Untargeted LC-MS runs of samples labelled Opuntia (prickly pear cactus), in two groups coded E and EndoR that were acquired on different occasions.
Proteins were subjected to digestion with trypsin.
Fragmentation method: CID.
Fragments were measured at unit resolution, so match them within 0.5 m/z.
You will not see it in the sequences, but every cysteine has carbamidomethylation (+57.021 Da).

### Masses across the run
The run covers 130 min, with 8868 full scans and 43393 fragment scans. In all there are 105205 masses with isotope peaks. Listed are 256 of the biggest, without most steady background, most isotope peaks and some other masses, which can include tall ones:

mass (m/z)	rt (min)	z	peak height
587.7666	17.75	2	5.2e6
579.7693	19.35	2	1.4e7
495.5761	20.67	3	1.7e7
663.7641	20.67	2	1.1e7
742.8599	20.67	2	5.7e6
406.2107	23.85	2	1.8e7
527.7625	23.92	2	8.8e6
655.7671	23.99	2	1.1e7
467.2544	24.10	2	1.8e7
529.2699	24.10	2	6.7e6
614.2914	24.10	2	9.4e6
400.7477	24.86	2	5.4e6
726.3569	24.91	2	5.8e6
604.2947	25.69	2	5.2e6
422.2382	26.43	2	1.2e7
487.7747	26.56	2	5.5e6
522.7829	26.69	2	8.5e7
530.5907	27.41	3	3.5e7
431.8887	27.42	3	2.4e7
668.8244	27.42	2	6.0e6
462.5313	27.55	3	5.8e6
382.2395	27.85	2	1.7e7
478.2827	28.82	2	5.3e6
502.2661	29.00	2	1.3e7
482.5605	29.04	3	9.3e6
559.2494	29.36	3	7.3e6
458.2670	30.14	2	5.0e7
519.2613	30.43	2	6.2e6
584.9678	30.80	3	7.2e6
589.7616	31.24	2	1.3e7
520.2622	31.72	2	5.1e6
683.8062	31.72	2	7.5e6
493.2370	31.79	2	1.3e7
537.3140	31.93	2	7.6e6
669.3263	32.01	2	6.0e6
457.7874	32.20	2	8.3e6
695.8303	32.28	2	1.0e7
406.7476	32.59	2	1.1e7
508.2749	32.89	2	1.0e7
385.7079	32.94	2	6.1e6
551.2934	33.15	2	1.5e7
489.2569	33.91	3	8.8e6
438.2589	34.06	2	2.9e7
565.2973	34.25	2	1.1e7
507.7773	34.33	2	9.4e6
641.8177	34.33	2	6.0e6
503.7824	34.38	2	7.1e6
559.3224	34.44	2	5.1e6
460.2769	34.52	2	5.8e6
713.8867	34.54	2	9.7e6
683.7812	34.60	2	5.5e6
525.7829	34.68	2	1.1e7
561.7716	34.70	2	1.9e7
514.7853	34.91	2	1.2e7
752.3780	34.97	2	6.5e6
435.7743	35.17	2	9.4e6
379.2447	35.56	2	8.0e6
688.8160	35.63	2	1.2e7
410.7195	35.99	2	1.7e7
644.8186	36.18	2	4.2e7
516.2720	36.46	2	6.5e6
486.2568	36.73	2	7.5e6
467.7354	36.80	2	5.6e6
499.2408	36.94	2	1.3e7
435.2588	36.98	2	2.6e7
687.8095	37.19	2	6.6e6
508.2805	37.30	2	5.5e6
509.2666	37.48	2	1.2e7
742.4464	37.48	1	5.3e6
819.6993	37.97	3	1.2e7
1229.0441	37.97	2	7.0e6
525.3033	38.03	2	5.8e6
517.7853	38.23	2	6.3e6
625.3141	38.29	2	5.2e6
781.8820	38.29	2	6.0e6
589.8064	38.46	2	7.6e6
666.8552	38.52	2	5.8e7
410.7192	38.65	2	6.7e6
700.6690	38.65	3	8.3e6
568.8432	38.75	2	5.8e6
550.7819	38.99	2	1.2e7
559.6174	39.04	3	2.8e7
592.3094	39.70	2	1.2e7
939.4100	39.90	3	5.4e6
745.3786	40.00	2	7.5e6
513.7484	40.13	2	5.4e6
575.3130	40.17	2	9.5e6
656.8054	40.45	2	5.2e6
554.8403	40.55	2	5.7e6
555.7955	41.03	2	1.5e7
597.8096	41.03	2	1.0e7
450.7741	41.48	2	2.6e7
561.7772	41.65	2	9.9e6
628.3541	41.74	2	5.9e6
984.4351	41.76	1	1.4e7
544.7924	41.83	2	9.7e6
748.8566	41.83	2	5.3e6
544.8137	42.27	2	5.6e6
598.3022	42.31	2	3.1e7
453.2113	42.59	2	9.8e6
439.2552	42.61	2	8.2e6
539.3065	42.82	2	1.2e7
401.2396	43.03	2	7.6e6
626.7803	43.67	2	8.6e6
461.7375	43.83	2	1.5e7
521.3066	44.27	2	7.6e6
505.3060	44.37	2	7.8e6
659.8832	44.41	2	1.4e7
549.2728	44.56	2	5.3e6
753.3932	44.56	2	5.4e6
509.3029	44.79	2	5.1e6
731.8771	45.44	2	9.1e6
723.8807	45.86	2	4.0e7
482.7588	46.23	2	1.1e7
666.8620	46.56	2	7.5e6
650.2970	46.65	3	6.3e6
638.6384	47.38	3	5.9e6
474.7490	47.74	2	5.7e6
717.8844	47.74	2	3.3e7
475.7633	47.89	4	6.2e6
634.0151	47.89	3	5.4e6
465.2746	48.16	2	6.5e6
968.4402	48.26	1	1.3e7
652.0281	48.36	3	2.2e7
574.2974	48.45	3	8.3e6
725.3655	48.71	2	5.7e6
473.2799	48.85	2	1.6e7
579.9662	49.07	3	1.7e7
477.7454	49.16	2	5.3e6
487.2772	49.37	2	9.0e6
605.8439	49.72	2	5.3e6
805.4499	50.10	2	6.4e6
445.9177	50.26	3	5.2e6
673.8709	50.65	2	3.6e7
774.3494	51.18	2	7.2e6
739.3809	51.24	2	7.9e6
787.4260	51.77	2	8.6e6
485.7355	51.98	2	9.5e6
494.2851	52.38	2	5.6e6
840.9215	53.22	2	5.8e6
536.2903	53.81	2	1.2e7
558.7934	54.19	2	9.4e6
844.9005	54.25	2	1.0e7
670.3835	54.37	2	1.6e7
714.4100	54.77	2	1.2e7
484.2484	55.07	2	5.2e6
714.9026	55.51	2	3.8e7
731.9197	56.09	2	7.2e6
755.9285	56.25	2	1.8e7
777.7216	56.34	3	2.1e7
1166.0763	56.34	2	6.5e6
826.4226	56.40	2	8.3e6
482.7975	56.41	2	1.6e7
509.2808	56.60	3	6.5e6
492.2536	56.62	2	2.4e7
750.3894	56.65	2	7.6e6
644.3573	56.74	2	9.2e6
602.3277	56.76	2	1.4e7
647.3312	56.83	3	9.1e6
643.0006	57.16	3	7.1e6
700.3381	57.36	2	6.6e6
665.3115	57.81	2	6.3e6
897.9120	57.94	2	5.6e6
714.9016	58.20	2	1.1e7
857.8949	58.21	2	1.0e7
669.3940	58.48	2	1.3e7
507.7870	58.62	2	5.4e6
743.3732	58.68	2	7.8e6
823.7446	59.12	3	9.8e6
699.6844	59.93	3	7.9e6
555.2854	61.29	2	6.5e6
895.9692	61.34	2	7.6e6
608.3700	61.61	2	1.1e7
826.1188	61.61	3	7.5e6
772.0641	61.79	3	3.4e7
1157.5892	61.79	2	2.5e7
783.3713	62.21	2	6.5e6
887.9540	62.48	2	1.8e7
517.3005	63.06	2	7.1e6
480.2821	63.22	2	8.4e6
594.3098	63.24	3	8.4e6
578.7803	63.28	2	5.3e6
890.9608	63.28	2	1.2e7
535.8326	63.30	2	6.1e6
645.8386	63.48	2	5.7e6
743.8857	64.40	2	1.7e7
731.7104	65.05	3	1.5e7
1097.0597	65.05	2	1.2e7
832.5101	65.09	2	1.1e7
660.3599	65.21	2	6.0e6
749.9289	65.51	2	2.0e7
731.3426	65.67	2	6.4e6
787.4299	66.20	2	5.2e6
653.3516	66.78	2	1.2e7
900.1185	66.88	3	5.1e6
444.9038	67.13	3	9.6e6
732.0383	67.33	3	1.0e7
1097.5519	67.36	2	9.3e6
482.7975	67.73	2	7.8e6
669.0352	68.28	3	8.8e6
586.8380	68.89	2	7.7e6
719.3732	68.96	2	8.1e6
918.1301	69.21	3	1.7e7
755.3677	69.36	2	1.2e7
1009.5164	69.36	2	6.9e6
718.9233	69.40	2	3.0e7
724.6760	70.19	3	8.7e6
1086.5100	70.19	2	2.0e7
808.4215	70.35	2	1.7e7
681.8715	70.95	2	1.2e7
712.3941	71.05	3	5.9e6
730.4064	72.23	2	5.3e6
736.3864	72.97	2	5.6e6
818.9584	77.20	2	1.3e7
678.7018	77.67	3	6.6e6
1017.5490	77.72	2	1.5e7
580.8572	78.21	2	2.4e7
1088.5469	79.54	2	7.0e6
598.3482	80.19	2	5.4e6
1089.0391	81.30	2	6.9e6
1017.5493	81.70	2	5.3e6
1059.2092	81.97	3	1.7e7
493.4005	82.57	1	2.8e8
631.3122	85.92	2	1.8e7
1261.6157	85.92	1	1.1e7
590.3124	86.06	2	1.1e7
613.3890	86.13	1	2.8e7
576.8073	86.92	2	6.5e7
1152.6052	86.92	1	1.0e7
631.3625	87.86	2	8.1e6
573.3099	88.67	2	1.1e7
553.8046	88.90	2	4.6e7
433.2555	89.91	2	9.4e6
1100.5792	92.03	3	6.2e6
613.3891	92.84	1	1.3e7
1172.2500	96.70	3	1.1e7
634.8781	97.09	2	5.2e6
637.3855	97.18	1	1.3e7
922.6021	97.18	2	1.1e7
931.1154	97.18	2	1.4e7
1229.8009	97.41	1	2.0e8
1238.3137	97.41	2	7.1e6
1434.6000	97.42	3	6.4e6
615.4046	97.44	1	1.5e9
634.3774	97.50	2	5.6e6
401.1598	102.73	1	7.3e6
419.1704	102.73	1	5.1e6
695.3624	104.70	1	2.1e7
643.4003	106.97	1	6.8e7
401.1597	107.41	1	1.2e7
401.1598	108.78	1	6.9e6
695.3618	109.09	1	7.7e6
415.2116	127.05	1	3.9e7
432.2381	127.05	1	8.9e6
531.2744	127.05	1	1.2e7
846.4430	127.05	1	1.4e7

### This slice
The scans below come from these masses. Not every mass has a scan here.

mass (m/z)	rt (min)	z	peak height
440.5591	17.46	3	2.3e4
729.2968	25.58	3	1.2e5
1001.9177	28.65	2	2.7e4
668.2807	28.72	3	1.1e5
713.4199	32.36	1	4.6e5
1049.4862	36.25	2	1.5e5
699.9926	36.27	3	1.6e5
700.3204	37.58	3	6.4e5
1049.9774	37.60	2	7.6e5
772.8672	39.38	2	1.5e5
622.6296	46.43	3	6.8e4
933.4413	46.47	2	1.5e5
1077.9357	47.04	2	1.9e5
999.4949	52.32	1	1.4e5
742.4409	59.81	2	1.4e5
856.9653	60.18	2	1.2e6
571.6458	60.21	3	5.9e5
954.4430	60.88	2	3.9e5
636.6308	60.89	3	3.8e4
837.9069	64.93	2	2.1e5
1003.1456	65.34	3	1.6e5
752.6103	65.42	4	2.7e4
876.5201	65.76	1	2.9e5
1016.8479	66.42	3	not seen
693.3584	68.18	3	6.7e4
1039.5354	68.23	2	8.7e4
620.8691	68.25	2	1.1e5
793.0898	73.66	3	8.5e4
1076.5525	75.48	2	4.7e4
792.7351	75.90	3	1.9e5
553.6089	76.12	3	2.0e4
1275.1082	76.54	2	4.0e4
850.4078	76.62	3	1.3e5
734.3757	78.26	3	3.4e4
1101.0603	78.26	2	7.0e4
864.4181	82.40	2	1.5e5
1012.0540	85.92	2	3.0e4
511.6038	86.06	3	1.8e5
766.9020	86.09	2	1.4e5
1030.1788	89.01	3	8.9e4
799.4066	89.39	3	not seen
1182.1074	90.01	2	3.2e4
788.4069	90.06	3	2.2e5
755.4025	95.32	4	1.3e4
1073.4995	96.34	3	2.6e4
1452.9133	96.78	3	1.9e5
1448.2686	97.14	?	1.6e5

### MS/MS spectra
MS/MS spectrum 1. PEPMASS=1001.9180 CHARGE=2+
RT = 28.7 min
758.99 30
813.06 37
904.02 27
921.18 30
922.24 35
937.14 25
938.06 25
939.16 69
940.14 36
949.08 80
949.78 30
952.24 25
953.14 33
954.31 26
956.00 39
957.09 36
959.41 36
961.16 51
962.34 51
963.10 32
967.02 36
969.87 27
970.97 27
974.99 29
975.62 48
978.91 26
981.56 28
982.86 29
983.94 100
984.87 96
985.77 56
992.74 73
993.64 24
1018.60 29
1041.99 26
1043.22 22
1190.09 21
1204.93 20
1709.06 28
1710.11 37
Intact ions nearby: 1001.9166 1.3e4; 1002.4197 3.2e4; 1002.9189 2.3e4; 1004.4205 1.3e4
Peak assignments: 961.16 -> y8, 1190.09 -> y10 +ND, 937.14 -> y16++, 813.06 -> b7, 1041.99 -> b9 +ND, 992.74 -> parent-H2O++
Candidate: ERGPEEDNDYSSTNDFK (90%)

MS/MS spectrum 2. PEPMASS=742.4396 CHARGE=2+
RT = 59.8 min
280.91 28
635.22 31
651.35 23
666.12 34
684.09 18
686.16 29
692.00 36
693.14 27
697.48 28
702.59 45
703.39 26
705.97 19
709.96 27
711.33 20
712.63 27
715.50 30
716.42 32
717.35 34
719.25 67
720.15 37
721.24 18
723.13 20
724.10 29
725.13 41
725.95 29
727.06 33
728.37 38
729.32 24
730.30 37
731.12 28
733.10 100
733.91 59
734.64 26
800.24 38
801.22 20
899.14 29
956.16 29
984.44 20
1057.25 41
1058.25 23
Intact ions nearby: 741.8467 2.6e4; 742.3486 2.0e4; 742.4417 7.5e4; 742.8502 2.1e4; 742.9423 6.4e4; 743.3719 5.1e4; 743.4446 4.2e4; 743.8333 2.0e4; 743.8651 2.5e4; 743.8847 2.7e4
Peak assignments: 800.24 -> y8, 899.14 -> y9 +V, 1057.25 -> y11 +GT, 635.22 -> y13++ +VI, 684.09 -> b7, 666.12 -> b7-H2O, 733.10 -> parent-H2O++, 801.22 -> y8 isotope, 1058.25 -> y11 isotope
Candidate: LTVIGTVDPVGVVSK (35%)

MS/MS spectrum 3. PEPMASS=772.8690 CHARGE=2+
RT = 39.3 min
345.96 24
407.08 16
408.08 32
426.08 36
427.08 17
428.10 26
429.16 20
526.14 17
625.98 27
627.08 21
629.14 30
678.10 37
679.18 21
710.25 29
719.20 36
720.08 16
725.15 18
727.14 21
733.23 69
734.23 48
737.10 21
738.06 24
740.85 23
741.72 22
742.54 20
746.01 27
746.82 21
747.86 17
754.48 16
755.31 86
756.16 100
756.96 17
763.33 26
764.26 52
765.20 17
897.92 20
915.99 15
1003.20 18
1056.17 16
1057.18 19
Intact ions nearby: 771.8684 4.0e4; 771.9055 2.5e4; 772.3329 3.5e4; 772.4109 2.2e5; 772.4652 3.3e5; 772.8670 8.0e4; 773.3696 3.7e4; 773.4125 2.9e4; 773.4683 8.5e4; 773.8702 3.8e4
Peak assignments: 345.96 -> y3 +AQK, 629.14 -> y6 +SPV, 764.26 -> parent-H2O++
Candidate: [Acetyl]-M[Oxidation]EGLGGPSESPVAQK (90%)

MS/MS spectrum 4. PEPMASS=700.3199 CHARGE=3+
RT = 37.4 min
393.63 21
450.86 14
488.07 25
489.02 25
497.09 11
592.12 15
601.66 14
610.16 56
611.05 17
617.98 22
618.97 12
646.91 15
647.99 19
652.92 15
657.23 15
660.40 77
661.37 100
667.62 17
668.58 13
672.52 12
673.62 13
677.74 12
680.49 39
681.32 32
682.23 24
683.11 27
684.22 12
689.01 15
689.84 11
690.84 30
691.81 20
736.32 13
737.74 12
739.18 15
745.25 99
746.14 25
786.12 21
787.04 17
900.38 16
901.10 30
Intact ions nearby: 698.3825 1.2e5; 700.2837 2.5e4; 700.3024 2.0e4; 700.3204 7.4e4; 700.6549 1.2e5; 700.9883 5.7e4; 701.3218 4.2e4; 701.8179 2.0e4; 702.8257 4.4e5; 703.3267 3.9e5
Peak assignments: 489.02 -> y4, 617.98 -> y5 +E, 689.01 -> y6 +A, 786.12 -> y7 +P, 393.63 -> y7++, 900.38 -> y8 +N, 680.49 -> y12++, 745.25 -> y13++ +E, 901.10 -> y16++ +PTL, 497.09 -> b5, 610.16 -> b6 +L, 739.18 -> b7 +E, 657.23 -> b12++, 611.05 -> b6 isotope, 618.97 -> y5 isotope
Candidate: AINPTLECN[Deamidated]GQNPAEAQDR (90%); else AINPTLECNGQ[Deamidated]NPAEAQDR (5%)

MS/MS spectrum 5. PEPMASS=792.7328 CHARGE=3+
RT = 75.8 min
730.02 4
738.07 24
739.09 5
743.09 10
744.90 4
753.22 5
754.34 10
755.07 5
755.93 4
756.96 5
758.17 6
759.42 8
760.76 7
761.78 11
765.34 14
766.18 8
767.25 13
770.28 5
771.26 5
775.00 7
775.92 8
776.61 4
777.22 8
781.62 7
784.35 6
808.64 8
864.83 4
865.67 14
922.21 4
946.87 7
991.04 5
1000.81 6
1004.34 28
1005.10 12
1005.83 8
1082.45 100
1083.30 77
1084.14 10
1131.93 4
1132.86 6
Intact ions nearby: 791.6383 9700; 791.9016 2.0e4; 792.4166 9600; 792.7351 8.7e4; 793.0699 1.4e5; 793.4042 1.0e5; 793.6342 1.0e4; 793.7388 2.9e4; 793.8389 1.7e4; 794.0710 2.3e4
Peak assignments: 730.02 -> y13++, 765.34 -> y14++ +A, 865.67 -> y16++ +LS, 1004.34 -> y18++ +DY, 1082.45 -> y20++ +GV, 738.07 -> b21+++
Candidate: LVGVDYLSAASYEHLSPSHLAF (90%)

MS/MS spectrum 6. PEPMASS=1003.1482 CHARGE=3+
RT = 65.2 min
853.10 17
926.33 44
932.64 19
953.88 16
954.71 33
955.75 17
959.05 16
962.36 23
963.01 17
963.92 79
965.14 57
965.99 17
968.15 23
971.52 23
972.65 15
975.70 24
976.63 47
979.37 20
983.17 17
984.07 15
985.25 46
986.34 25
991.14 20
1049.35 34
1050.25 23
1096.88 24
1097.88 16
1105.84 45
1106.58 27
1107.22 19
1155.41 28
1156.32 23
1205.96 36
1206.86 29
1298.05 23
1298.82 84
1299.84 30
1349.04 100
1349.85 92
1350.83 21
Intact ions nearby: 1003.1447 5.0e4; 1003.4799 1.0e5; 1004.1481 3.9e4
Peak assignments: 926.33 -> y16++, 1049.35 -> y18++ +FV, 1105.84 -> y19++ +L, 1155.41 -> y20++ +V, 1205.96 -> y21++ +T, 1298.82 -> y23++ +GQ, 1349.04 -> y24++ +T
Candidate: NPVTGQTVLFVGDLSYADNYPNHDNTR (90%)

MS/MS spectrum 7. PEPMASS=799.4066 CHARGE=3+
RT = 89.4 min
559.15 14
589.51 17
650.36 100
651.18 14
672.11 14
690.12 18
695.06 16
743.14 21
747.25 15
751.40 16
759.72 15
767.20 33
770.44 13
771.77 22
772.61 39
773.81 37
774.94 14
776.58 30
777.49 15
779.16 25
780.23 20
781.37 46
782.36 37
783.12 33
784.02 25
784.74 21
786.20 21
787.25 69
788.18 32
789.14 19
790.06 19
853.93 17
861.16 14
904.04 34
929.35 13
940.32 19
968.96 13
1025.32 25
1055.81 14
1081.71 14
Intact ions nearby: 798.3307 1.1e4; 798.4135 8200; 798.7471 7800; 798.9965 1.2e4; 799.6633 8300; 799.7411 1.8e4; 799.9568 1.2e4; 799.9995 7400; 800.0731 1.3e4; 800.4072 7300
Peak assignments: 940.32 -> y17++, 559.15 -> b11++, 853.93 -> b16++, 929.35 -> b9-NH3
Candidate: DTSTLAENNVAENSFIVIMLSK (60%)

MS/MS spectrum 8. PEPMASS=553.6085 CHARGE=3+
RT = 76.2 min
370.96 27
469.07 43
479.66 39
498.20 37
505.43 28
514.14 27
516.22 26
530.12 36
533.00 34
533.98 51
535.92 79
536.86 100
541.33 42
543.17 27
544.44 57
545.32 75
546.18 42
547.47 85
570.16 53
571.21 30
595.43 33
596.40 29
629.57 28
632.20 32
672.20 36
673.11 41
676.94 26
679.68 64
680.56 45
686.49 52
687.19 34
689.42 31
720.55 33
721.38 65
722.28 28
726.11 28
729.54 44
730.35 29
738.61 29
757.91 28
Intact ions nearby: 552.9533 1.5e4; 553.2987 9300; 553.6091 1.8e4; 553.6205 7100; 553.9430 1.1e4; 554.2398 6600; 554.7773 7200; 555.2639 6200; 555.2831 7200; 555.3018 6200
Peak assignments: 469.07 -> y3 +FFR, 570.16 -> y4 +T, 516.22 -> y8++, 479.66 -> b9++, 545.32 -> b10++ +M
Candidate: TVETTPSELMTFFR (90%)

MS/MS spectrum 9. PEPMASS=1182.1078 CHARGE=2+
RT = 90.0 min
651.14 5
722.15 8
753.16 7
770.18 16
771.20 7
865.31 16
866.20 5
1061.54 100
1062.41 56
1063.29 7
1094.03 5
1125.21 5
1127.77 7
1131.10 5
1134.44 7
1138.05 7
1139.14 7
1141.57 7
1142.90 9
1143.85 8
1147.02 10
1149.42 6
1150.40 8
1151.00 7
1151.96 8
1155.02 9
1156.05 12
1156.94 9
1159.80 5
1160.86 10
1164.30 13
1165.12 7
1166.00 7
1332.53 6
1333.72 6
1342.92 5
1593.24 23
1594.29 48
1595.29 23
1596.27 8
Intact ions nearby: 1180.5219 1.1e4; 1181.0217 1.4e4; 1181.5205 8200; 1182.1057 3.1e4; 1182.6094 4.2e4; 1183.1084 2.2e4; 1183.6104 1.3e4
Peak assignments: 651.14 -> y5, 722.15 -> y6 +A, 1150.40 -> y10, 1061.54 -> y19++, 770.18 -> b7, 753.16 -> b7-NH3, 771.20 -> b7 isotope
Candidate: LQPFGQVPAFQDEAIALFESR (90%)

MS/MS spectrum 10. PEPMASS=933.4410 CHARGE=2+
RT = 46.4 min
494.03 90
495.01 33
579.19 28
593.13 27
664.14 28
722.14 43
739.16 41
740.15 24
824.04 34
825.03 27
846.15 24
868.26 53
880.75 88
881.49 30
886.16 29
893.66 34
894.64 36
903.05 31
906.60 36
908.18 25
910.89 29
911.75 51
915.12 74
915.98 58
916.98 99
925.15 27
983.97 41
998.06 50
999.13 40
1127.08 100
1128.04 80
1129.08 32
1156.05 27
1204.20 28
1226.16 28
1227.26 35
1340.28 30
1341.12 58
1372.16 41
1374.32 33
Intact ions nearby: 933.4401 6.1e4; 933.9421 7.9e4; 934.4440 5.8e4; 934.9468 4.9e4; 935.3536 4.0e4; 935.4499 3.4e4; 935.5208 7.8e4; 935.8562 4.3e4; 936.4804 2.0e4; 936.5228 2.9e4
Peak assignments: 494.03 -> y4, 593.13 -> y5 +V, 664.14 -> y6 +A, 824.04 -> y7 +C, 910.89 -> y8 +S, 998.06 -> y9 +S, 1127.08 -> y10 +E, 1226.16 -> y11 +V, 1340.28 -> y12 +N, 739.16 -> b7, 868.26 -> b8 +E, 722.14 -> b7-NH3, 925.15 -> parent-NH3++, 495.01 -> y4 isotope, 740.15 -> b7 isotope, 999.13 -> y9 isotope, 1128.04 -> y10 isotope
Candidate: IAEIVNVESSCAVDGM[Oxidation]R (99%)

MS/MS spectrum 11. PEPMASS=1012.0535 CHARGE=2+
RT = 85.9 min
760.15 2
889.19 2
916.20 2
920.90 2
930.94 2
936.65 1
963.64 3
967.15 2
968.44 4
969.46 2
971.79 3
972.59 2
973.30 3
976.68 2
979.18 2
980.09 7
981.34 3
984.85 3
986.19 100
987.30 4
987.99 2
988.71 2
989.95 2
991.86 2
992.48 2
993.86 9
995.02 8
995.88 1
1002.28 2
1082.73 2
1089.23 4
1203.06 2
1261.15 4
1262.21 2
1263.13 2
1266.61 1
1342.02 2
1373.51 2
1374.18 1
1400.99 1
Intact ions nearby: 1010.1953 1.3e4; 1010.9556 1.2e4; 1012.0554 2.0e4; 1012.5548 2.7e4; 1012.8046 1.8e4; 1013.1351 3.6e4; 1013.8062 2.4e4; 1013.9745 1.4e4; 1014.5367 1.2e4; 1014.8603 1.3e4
Peak assignments: 889.19 -> y8, 1089.23 -> y10 +SL
Candidate: LTQTYLTLSLEDIANTVK (90%)

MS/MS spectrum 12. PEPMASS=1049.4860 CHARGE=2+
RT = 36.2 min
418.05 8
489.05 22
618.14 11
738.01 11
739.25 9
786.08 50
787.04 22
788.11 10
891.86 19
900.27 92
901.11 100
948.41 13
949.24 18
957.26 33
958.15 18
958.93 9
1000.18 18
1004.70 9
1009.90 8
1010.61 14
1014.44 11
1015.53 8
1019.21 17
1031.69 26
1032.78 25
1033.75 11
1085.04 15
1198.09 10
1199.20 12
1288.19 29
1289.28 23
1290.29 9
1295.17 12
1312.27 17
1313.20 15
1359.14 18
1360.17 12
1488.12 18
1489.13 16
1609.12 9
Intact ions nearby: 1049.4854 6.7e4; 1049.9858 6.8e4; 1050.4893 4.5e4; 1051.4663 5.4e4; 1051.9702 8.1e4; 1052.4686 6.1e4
Against scan 4, the neutral mass is about 0.98 Da lighter. Recurring here: that scan's y4, y5 and y7.
Peak assignments: 418.05 -> y3 +QDR, 489.05 -> y4 +A, 618.14 -> y5 +E, 786.08 -> y7 +PA, 1085.04 -> y10 +GQN, 1199.20 -> y11 +N, 1359.14 -> y12 +C, 1488.12 -> y13 +E, 957.26 -> y17++, 1198.09 -> b11, 1312.27 -> b12 +N, 1295.17 -> b12-NH3, 900.27 -> y8 or y16++, 787.04 -> y7 isotope, 1313.20 -> b12 isotope, 1360.17 -> y12 isotope, 1489.13 -> y13 isotope
Candidate: AINPTLECNGQNPAEAQDR (99%)

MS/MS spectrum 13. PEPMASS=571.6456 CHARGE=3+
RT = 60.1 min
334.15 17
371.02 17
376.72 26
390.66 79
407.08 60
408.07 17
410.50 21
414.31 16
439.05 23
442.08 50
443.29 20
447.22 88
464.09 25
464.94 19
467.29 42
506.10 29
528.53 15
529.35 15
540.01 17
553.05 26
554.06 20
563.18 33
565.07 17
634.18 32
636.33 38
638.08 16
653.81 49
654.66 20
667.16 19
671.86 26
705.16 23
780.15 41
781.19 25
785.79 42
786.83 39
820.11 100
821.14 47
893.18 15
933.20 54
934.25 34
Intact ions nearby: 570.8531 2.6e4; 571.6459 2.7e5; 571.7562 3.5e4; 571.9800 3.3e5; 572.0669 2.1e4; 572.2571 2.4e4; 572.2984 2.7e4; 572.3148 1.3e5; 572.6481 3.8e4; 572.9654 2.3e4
Peak assignments: 407.08 -> y3 +PYK, 506.10 -> y4 +V, 634.18 -> y5 +Q, 705.16 -> y6 +A, 820.11 -> y7 +D, 410.50 -> y7++, 933.20 -> y8 +I, 467.29 -> y8++, 636.33 -> y11++ +QPL, 671.86 -> y12++ +A, 785.79 -> y14++ +DL, 371.02 -> b4, 442.08 -> b5 +A, 667.16 -> b7 +QP, 334.15 -> b7++, 780.15 -> b8 +L, 390.66 -> b8++, 893.18 -> b9 +I, 447.22 -> b9++, 540.01 -> b11++ +DA, 653.81 -> b13++ +QV, 553.05 -> b6-NH3, 408.07 -> y3 isotope, 781.19 -> b8 isotope, 821.14 -> y7 isotope, 934.25 -> y8 isotope
Candidate: AADLAQPLIDAQVPYK (98%)

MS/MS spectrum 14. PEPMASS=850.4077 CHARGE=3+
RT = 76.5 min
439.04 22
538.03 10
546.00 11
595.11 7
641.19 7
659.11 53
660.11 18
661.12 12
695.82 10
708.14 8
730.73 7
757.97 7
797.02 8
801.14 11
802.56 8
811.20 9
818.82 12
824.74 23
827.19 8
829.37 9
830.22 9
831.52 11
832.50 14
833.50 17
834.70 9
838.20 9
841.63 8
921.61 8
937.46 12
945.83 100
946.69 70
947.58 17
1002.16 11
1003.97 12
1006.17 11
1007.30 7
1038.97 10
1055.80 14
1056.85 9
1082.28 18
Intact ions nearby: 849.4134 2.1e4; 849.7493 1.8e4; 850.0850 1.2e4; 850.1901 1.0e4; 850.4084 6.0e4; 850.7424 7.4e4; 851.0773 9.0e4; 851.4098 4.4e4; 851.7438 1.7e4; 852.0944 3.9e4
Peak assignments: 439.04 -> y3 +TYR, 538.03 -> y4 +V, 708.14 -> y6 +GL, 730.73 -> y13++, 945.83 -> y17++, 1002.16 -> y18++ +I, 546.00 -> b5, 659.11 -> b6 +I, 921.61 -> b17++, 1006.17 -> b19++ +GL, 1055.80 -> b20++ +V, 641.19 -> b6-H2O, 660.11 -> b6 isotope
Candidate: LDM[Oxidation]VAIPDFAAGAM[Oxidation]ENYGLVTYR (90%)

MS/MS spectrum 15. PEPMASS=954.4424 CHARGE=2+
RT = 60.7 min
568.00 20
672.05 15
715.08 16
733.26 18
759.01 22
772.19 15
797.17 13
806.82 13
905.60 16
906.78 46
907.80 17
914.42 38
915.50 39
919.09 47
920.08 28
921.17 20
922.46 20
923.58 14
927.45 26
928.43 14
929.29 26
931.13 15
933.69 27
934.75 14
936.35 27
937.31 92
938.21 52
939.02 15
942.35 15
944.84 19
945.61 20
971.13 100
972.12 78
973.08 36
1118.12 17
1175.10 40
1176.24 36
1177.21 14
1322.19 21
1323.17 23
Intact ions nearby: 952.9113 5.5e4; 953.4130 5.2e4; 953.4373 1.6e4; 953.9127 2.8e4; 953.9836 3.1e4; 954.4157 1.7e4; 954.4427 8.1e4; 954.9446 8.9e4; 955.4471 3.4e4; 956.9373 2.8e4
Peak assignments: 672.05 -> y6, 759.01 -> y7 +S, 971.13 -> y9 +PD, 1118.12 -> y10 +F, 1175.10 -> y11 +G, 1322.19 -> y12 +F, 733.26 -> b8, 937.31 -> b10 +GF, 568.00 -> b7-H2O, 715.08 -> b8-H2O, 772.19 -> b9-H2O, 919.09 -> b10-H2O, 920.08 -> b10-H2O isotope, 938.21 -> b10 isotope, 972.12 -> y9 isotope, 1176.24 -> y11 isotope
Candidate: SIDAGAAFGFPDSPEEAAR (90%)

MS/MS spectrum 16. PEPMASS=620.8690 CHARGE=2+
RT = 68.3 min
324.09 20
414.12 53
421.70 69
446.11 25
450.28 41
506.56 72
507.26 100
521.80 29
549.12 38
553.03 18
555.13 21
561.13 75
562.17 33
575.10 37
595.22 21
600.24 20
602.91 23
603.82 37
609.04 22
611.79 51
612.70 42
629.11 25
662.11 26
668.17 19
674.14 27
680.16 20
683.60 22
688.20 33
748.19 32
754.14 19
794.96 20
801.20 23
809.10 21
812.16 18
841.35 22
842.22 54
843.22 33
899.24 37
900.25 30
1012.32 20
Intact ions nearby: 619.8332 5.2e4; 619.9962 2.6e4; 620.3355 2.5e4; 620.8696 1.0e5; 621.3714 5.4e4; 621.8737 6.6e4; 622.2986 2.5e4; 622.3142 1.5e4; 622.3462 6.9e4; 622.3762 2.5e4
Peak assignments: 414.12 -> y4, 561.13 -> y5 +F, 674.14 -> y6 +L, 842.22 -> y8 +PA, 421.70 -> y8++, 899.24 -> y9 +G, 450.28 -> y9++, 1012.32 -> y10 +L, 506.56 -> y10++, 680.16 -> b7, 324.09 -> b3-H2O, 549.12 -> b6-H2O, 662.11 -> b7-H2O, 809.10 -> b8-H2O, 611.79 -> parent-H2O++, 562.17 -> y5 isotope, 843.22 -> y8 isotope
Candidate: EVLGPALFPGLK (99%)

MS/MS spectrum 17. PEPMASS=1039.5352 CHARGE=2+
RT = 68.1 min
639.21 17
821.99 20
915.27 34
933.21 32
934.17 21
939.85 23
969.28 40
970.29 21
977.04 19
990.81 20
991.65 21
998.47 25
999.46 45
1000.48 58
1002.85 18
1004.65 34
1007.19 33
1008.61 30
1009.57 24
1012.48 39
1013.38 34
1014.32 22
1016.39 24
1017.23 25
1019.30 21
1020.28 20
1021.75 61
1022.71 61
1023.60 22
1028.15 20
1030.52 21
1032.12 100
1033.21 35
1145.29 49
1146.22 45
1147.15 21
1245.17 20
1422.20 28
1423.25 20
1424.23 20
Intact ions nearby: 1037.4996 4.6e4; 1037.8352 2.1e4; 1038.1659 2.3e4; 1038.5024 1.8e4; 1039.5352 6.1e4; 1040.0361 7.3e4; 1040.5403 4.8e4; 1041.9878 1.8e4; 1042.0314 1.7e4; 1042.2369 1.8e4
Peak assignments: 821.99 -> y6, 1032.12 -> y8 +PL, 1145.29 -> y9 +I, 1422.20 -> y11 +NY, 933.21 -> b9, 915.27 -> b9-H2O, 1030.52 -> parent-H2O++, 934.17 -> b9 isotope, 1033.21 -> y8 isotope, 1423.25 -> y11 isotope
Candidate: TVVSGLVNYIPLEEM[Oxidation]QNR (85%)

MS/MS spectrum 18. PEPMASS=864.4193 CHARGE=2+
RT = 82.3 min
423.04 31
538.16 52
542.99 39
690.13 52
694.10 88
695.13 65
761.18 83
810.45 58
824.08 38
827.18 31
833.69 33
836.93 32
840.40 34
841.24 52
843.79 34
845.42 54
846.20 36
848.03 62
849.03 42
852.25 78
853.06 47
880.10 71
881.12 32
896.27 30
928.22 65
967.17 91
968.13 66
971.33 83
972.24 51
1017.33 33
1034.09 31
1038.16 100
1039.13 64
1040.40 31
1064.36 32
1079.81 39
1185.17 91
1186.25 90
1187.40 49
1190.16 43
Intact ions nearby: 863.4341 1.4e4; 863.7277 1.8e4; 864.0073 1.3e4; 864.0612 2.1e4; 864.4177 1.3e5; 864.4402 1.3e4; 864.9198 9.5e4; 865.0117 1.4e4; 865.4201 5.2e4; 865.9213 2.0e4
Peak assignments: 423.04 -> y3 +YLK, 538.16 -> y4 +D, 694.10 -> y6 +GV, 880.10 -> y7 +W, 967.17 -> y8 +S, 1038.16 -> y9 +A, 1185.17 -> y10 +F, 542.99 -> b5, 690.13 -> b6 +F, 761.18 -> b7 +A, 848.03 -> b8 +S, 1034.09 -> b9 +W, 1190.16 -> b11 +GV, 849.03 -> b8 isotope, 881.12 -> y7 isotope, 968.13 -> y8 isotope, 1039.13 -> y9 isotope
Candidate: DDAQLFASWGVDYLK (99%)

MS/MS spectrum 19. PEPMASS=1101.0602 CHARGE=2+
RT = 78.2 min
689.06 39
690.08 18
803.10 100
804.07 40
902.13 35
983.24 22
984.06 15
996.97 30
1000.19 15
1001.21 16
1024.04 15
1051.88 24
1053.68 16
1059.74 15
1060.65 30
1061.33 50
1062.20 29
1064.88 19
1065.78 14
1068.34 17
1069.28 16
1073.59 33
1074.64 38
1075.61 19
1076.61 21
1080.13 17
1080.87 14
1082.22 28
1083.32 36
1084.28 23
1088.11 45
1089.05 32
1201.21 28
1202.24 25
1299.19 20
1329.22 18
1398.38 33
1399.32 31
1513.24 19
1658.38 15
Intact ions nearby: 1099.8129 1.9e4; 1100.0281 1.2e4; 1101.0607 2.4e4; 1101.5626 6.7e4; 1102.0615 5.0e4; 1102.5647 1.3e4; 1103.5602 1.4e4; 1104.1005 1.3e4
Peak assignments: 689.06 -> y6, 803.10 -> y7 +N, 902.13 -> y8 +V, 1088.11 -> y9 +W, 1201.21 -> y10 +L, 1000.19 -> b9, 1299.19 -> b11 +LW, 1398.38 -> b12 +V, 983.24 -> b9-NH3, 690.08 -> y6 isotope, 804.07 -> y7 isotope, 984.06 -> b9-NH3 isotope, 1089.05 -> y9 isotope, 1202.24 -> y10 isotope, 1399.32 -> b12 isotope
Candidate: M[Oxidation]LAVLDNNILWVNPDCGLK (90%)

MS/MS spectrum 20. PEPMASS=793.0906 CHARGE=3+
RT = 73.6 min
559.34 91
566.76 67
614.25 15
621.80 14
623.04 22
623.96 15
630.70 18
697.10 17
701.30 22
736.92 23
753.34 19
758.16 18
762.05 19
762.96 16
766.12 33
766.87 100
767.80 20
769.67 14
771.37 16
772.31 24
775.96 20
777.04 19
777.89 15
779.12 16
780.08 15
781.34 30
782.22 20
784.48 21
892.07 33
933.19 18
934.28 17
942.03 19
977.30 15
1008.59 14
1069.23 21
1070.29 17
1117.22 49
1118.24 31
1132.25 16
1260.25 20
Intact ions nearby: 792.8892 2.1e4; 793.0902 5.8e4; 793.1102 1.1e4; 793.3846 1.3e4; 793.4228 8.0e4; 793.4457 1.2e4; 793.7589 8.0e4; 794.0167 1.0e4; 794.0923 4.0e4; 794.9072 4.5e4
Peak assignments: 736.92 -> y7, 933.19 -> y9 +PV, 1117.22 -> y11 +PS, 559.34 -> y11++, 623.04 -> y12++ +Q, 701.30 -> y14++ +GV, 1132.25 -> b12, 1260.25 -> b13 +Q, 630.70 -> b13++, 771.37 -> b16++ +PSP, 762.05 -> b16-H2O++, 1118.24 -> y11 isotope
Candidate: ATIGFSGTQLGVQPSPVVAAFSSR (90%)

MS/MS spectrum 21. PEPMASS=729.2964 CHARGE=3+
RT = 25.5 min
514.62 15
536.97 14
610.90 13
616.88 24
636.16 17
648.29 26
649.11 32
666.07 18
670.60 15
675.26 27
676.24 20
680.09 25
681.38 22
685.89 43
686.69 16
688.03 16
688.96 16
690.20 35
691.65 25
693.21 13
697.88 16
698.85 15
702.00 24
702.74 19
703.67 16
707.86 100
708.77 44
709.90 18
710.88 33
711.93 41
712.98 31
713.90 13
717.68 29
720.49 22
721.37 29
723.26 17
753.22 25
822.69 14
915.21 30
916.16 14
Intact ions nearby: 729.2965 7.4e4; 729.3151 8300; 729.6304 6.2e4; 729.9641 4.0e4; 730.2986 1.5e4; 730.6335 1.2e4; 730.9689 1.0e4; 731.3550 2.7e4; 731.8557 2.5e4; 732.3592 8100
Peak assignments: 648.29 -> y11++, 822.69 -> y15++, 514.62 -> b10++, 636.16 -> b13++ +GGE, 915.21 -> y7 or y17++
Candidate: [Acetyl]-AENGEHGGPHGGEEESFM[Oxidation]EK (90%)

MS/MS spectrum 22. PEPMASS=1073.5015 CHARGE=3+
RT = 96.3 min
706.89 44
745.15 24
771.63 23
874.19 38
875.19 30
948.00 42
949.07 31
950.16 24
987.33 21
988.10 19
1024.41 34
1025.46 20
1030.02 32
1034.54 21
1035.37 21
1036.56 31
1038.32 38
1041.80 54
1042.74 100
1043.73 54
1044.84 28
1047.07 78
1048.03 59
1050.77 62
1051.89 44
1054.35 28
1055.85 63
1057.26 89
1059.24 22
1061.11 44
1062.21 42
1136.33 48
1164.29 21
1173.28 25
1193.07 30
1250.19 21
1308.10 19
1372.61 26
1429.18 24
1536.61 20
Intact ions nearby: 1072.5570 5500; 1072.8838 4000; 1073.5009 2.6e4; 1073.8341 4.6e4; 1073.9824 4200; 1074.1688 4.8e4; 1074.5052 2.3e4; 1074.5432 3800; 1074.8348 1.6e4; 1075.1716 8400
Peak assignments: 745.15 -> y7, 874.19 -> y8 +E, 987.33 -> y9 +I, 1050.77 -> y19++, 1136.33 -> y21++ +LG, 1250.19 -> y23++ +DL, 1372.61 -> y25++ +PF, 1429.18 -> y26++ +N, 948.00 -> b8, 1061.11 -> b9 +L, 1173.28 -> b21++, 1536.61 -> b28++, 949.07 -> b8 isotope
Candidate: [Acetyl]-ATM[Oxidation]NPFDLLGDNDNDDPSQLIESAAQLQK (90%)

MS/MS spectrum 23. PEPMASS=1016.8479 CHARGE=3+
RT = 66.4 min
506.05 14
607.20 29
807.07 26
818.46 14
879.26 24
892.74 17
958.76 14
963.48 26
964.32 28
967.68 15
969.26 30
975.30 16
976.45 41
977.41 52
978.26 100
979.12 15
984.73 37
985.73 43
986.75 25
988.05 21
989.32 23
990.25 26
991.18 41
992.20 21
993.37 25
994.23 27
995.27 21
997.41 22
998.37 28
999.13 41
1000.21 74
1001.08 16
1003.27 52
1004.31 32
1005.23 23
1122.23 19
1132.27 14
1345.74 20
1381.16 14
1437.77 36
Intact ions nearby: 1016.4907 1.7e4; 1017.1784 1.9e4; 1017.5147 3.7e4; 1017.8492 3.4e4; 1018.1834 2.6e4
Peak assignments: 506.05 -> y4, 607.20 -> y5 +T, 807.07 -> y7 +SL, 1003.27 -> y9 +PV, 1132.27 -> y10 +E, 818.46 -> y14++, 958.76 -> b17++, 1345.74 -> b24++, 1381.16 -> b25++ +A, 1437.77 -> b26++ +L, 892.74 -> b16-H2O++, 1004.31 -> y9 isotope
Candidate: QNTTVDKPEEATVIEM[Oxidation]NEPVSLTFALR (90%)

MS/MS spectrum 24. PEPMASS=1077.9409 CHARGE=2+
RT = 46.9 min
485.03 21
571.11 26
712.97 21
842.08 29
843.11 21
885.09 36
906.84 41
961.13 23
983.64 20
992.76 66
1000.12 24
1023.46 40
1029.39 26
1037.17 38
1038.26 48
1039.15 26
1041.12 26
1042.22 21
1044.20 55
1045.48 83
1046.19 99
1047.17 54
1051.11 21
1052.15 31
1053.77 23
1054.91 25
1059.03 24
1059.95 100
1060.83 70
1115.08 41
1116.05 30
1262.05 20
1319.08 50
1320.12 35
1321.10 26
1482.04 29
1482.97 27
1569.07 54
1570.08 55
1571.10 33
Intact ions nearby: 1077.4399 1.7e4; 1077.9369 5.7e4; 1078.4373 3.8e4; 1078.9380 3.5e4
Peak assignments: 485.03 -> y3 +YM[Oxidation]R, 712.97 -> y5 +DI, 885.09 -> y7 +GD, 1000.12 -> y8 +D, 1115.08 -> y9 +D, 1262.05 -> y10 +M[Oxidation], 1319.08 -> y11 +G, 906.84 -> y16++, 992.76 -> y18++ +GD, 983.64 -> y18-H2O++, 1116.05 -> y9 isotope, 1320.12 -> y11 isotope
Candidate: GIGDGSVSYGM[Oxidation]DDGDDIYM[Oxidation]R (90%)

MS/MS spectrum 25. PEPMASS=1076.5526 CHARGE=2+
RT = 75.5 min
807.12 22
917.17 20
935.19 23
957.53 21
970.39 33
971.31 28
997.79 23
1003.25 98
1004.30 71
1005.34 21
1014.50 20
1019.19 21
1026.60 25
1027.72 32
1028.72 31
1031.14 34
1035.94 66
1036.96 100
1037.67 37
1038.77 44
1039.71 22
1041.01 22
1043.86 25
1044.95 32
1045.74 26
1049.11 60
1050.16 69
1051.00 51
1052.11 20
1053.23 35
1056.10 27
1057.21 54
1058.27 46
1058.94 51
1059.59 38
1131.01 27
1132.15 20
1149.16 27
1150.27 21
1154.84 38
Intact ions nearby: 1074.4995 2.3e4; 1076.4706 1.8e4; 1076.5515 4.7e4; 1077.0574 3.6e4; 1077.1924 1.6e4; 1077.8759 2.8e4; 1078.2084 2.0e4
Peak assignments: none made
Candidate: no peptide assigned

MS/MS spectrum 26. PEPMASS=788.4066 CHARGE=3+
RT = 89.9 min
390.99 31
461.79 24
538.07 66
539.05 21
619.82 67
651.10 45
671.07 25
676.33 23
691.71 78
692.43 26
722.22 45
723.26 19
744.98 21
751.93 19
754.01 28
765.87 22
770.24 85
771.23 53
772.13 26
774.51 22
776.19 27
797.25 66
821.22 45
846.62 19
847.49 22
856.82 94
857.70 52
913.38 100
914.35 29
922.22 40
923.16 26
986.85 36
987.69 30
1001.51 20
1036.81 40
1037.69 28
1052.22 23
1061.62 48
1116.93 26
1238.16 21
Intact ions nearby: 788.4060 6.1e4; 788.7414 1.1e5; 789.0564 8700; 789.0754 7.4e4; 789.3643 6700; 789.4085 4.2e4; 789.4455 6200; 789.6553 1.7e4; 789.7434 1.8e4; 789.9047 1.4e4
Same neutral mass as scan 9, in a different charge state and at about the same time. Shared peaks include that scan's b7, y5, y6 and y19++.
Peak assignments: 390.99 -> y3 +ESR, 538.07 -> y4 +F, 651.10 -> y5 +L, 722.22 -> y6 +A, 797.25 -> y14++, 846.62 -> y15++ +V, 1061.62 -> y19++, 671.07 -> b6, 770.24 -> b7 +V, 821.22 -> b15++, 856.82 -> b16++ +A, 913.38 -> b17++ +L, 986.85 -> b18++ +F, 1116.93 -> y20-NH3++ or y20-H2O++, 539.05 -> y4 isotope, 723.26 -> y6 isotope, 771.23 -> b7 isotope
Candidate: LQPFGQVPAFQDEAIALFESR (90%)

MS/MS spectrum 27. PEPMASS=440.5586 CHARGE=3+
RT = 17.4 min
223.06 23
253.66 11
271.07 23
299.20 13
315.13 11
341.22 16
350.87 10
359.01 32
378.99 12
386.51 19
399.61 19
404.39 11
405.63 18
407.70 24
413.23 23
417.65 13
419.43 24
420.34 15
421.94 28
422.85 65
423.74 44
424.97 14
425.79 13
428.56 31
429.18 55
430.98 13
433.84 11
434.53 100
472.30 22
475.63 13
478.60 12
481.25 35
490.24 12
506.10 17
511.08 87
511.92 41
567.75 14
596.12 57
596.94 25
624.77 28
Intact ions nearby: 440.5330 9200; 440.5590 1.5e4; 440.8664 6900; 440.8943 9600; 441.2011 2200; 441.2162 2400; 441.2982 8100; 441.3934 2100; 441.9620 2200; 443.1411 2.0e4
Peak assignments: 359.01 -> y3 +PSR, 506.10 -> y4 +M[Oxidation], 490.24 -> y8++, 596.12 -> y10++ +IV, 407.70 -> b7++, 481.25 -> b8++ +M[Oxidation], 341.22 -> b3 or b6-H2O++, 434.53 -> parent-H2O+++
Candidate: KIVEQTDM[Oxidation]PSR (95%)

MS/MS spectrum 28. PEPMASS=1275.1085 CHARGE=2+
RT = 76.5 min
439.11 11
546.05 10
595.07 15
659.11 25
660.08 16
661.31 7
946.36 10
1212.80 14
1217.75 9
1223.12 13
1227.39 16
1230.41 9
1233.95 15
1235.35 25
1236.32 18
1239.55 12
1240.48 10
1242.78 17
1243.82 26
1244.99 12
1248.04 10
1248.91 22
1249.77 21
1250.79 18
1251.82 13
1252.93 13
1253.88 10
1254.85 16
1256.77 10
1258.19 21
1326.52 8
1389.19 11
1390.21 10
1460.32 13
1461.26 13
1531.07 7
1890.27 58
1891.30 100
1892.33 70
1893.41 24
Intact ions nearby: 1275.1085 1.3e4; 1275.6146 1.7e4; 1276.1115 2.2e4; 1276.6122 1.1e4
The same neutral mass as scan 14, in a different charge state and at about the same time. The peaks in common include scan 14's b5, b6 and y3.
Peak assignments: 439.11 -> y3 +TYR, 1460.32 -> y13, 546.05 -> b5, 659.11 -> b6 +I, 1461.26 -> y13 isotope
Candidate: LDM[Oxidation]VAIPDFAAGAM[Oxidation]ENYGLVTYR (90%)

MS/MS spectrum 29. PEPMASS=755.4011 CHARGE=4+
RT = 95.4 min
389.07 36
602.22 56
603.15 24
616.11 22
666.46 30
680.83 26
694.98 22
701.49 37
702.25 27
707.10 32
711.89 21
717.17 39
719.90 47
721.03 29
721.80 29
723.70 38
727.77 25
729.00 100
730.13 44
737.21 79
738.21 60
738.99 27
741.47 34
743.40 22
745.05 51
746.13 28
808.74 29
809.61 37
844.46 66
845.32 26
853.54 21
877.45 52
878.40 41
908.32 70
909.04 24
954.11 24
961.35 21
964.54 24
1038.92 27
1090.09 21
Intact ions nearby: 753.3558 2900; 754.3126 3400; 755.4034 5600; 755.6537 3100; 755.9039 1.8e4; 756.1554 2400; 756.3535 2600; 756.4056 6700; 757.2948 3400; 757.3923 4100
Peak assignments: 389.07 -> y3 +NQK, 964.54 -> y8, 808.74 -> y15++, 844.46 -> y16++ +A, 908.32 -> y17++ +Q, 961.35 -> b8, 666.46 -> b11++ +EIQ, 741.47 -> b13-H2O++
Candidate: LM[Oxidation]EPVYLVEIQAPEQALGGIYSVLNQK (80%)

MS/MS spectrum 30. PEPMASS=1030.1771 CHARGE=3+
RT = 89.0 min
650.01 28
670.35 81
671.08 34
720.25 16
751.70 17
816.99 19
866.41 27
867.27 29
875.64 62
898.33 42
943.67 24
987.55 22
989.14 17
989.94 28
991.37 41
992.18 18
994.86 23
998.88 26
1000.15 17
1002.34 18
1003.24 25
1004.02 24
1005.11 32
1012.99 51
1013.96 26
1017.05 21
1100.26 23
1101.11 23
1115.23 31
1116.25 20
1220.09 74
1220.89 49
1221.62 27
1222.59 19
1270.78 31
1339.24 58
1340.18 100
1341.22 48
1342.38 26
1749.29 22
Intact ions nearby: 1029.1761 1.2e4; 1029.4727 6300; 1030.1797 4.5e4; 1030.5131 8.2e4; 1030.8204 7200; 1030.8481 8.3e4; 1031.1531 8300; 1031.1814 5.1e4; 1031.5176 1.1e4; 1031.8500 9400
Peak assignments: 1339.24 -> y11, 670.35 -> y11++, 1115.23 -> y20++, 1220.09 -> y22++ +PI, 1270.78 -> y23++ +T, 650.01 -> b6, 875.64 -> b17++, 816.99 -> b16-H2O++, 866.41 -> b17-H2O++, 898.33 -> y16++ or y7-NH3
Candidate: GQDTFTPISSM[Oxidation]LPTSAVPDPDNLELWLK (60%)

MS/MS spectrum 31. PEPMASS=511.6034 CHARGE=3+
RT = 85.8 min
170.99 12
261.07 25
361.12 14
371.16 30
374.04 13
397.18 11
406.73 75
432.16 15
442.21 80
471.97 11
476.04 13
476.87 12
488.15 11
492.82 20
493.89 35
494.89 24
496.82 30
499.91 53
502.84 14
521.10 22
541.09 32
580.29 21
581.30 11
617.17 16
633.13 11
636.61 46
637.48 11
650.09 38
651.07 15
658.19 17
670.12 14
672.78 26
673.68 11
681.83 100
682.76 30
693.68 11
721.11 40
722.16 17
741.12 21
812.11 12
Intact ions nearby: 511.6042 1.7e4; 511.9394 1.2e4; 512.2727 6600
Peak assignments: 261.07 -> y2 +NK, 374.04 -> y3 +L, 521.10 -> y4 +F, 650.09 -> y5 +E, 721.11 -> y6 +A, 361.12 -> y6++, 432.16 -> y8++ +AA, 496.82 -> y9++ +E, 617.17 -> y12++ +AAV, 681.83 -> y13++ +E, 170.99 -> b2 +GL, 541.09 -> b6, 670.12 -> b7 +E, 741.12 -> b8 +A, 812.11 -> b9 +A, 406.73 -> b9++, 580.29 -> b12++ +AEF, 636.61 -> b13++ +L, 693.68 -> b14++ +N, 633.13 -> y5-NH3, 371.16 -> b8++ or b4, 442.21 -> b10++ or b5, 651.07 -> y5 isotope, 722.16 -> y6 isotope
Candidate: GLEAAVEAAAEFLNK (99%)

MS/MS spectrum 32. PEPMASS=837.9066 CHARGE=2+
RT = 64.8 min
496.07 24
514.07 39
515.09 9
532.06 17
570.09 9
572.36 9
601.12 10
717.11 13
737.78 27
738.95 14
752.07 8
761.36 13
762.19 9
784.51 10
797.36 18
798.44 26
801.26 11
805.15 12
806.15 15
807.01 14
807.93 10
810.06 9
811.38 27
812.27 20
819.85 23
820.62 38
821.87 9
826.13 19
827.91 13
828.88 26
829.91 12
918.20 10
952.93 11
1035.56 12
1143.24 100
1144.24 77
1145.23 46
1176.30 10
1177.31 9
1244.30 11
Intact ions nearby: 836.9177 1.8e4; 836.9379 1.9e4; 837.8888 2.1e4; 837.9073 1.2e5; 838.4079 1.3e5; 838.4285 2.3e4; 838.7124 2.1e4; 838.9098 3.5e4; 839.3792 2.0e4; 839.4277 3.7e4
Peak assignments: 570.09 -> y4, 717.11 -> y5 +M[Oxidation], 1143.24 -> y9, 572.36 -> y9++, 1244.30 -> y10 +T, 737.78 -> y12++ +ET, 532.06 -> b5, 514.07 -> b5-H2O, 601.12 -> a6, 828.88 -> parent-H2O++, 515.09 -> b5-H2O isotope, 1144.24 -> y9 isotope
Candidate: TVETTPSELM[Oxidation]TFFR (90%)

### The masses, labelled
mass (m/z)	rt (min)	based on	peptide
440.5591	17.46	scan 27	KIVEQTDM[Oxidation]PSR
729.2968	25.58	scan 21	[Acetyl]-AENGEHGGPHGGEEESFM[Oxidation]EK
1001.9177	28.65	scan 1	ERGPEEDNDYSSTNDFK
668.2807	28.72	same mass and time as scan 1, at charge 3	ERGPEEDNDYSSTNDFK
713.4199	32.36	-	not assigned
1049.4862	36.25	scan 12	AINPTLECNGQNPAEAQDR
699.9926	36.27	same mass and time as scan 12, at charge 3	AINPTLECNGQNPAEAQDR
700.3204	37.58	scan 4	AINPTLECN[Deamidated]GQNPAEAQDR (site uncertain)
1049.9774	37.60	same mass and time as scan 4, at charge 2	AINPTLECN[Deamidated]GQNPAEAQDR (site uncertain)
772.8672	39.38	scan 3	[Acetyl]-M[Oxidation]EGLGGPSESPVAQK
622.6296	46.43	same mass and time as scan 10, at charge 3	IAEIVNVESSCAVDGM[Oxidation]R
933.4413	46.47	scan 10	IAEIVNVESSCAVDGM[Oxidation]R
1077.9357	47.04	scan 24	GIGDGSVSYGM[Oxidation]DDGDDIYM[Oxidation]R
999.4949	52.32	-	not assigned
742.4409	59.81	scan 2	LTVIGTVDPVGVVSK (only a guess)
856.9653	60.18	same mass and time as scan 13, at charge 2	AADLAQPLIDAQVPYK
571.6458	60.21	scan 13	AADLAQPLIDAQVPYK
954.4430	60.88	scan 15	SIDAGAAFGFPDSPEEAAR
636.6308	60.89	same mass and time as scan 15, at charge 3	SIDAGAAFGFPDSPEEAAR
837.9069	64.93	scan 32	TVETTPSELM[Oxidation]TFFR
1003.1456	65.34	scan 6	NPVTGQTVLFVGDLSYADNYPNHDNTR
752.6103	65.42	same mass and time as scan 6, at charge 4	NPVTGQTVLFVGDLSYADNYPNHDNTR
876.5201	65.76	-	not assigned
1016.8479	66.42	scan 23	QNTTVDKPEEATVIEM[Oxidation]NEPVSLTFALR
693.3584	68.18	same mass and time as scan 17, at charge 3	TVVSGLVNYIPLEEM[Oxidation]QNR
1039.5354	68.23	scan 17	TVVSGLVNYIPLEEM[Oxidation]QNR
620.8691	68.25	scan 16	EVLGPALFPGLK
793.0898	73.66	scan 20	ATIGFSGTQLGVQPSPVVAAFSSR
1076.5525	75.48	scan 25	not assigned
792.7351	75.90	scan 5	LVGVDYLSAASYEHLSPSHLAF
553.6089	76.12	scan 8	TVETTPSELMTFFR
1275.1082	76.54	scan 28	LDM[Oxidation]VAIPDFAAGAM[Oxidation]ENYGLVTYR
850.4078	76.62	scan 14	LDM[Oxidation]VAIPDFAAGAM[Oxidation]ENYGLVTYR
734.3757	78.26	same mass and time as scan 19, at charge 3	M[Oxidation]LAVLDNNILWVNPDCGLK
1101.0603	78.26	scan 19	M[Oxidation]LAVLDNNILWVNPDCGLK
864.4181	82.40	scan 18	DDAQLFASWGVDYLK
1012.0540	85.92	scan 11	LTQTYLTLSLEDIANTVK
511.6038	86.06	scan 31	GLEAAVEAAAEFLNK
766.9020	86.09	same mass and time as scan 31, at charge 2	GLEAAVEAAAEFLNK
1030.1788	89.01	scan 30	GQDTFTPISSM[Oxidation]LPTSAVPDPDNLELWLK (uncertain)
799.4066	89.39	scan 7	DTSTLAENNVAENSFIVIMLSK (uncertain)
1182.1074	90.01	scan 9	LQPFGQVPAFQDEAIALFESR
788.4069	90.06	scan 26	LQPFGQVPAFQDEAIALFESR
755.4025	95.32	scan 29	LM[Oxidation]EPVYLVEIQAPEQALGGIYSVLNQK (uncertain)
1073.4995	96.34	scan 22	[Acetyl]-ATM[Oxidation]NPFDLLGDNDNDDPSQLIESAAQLQK
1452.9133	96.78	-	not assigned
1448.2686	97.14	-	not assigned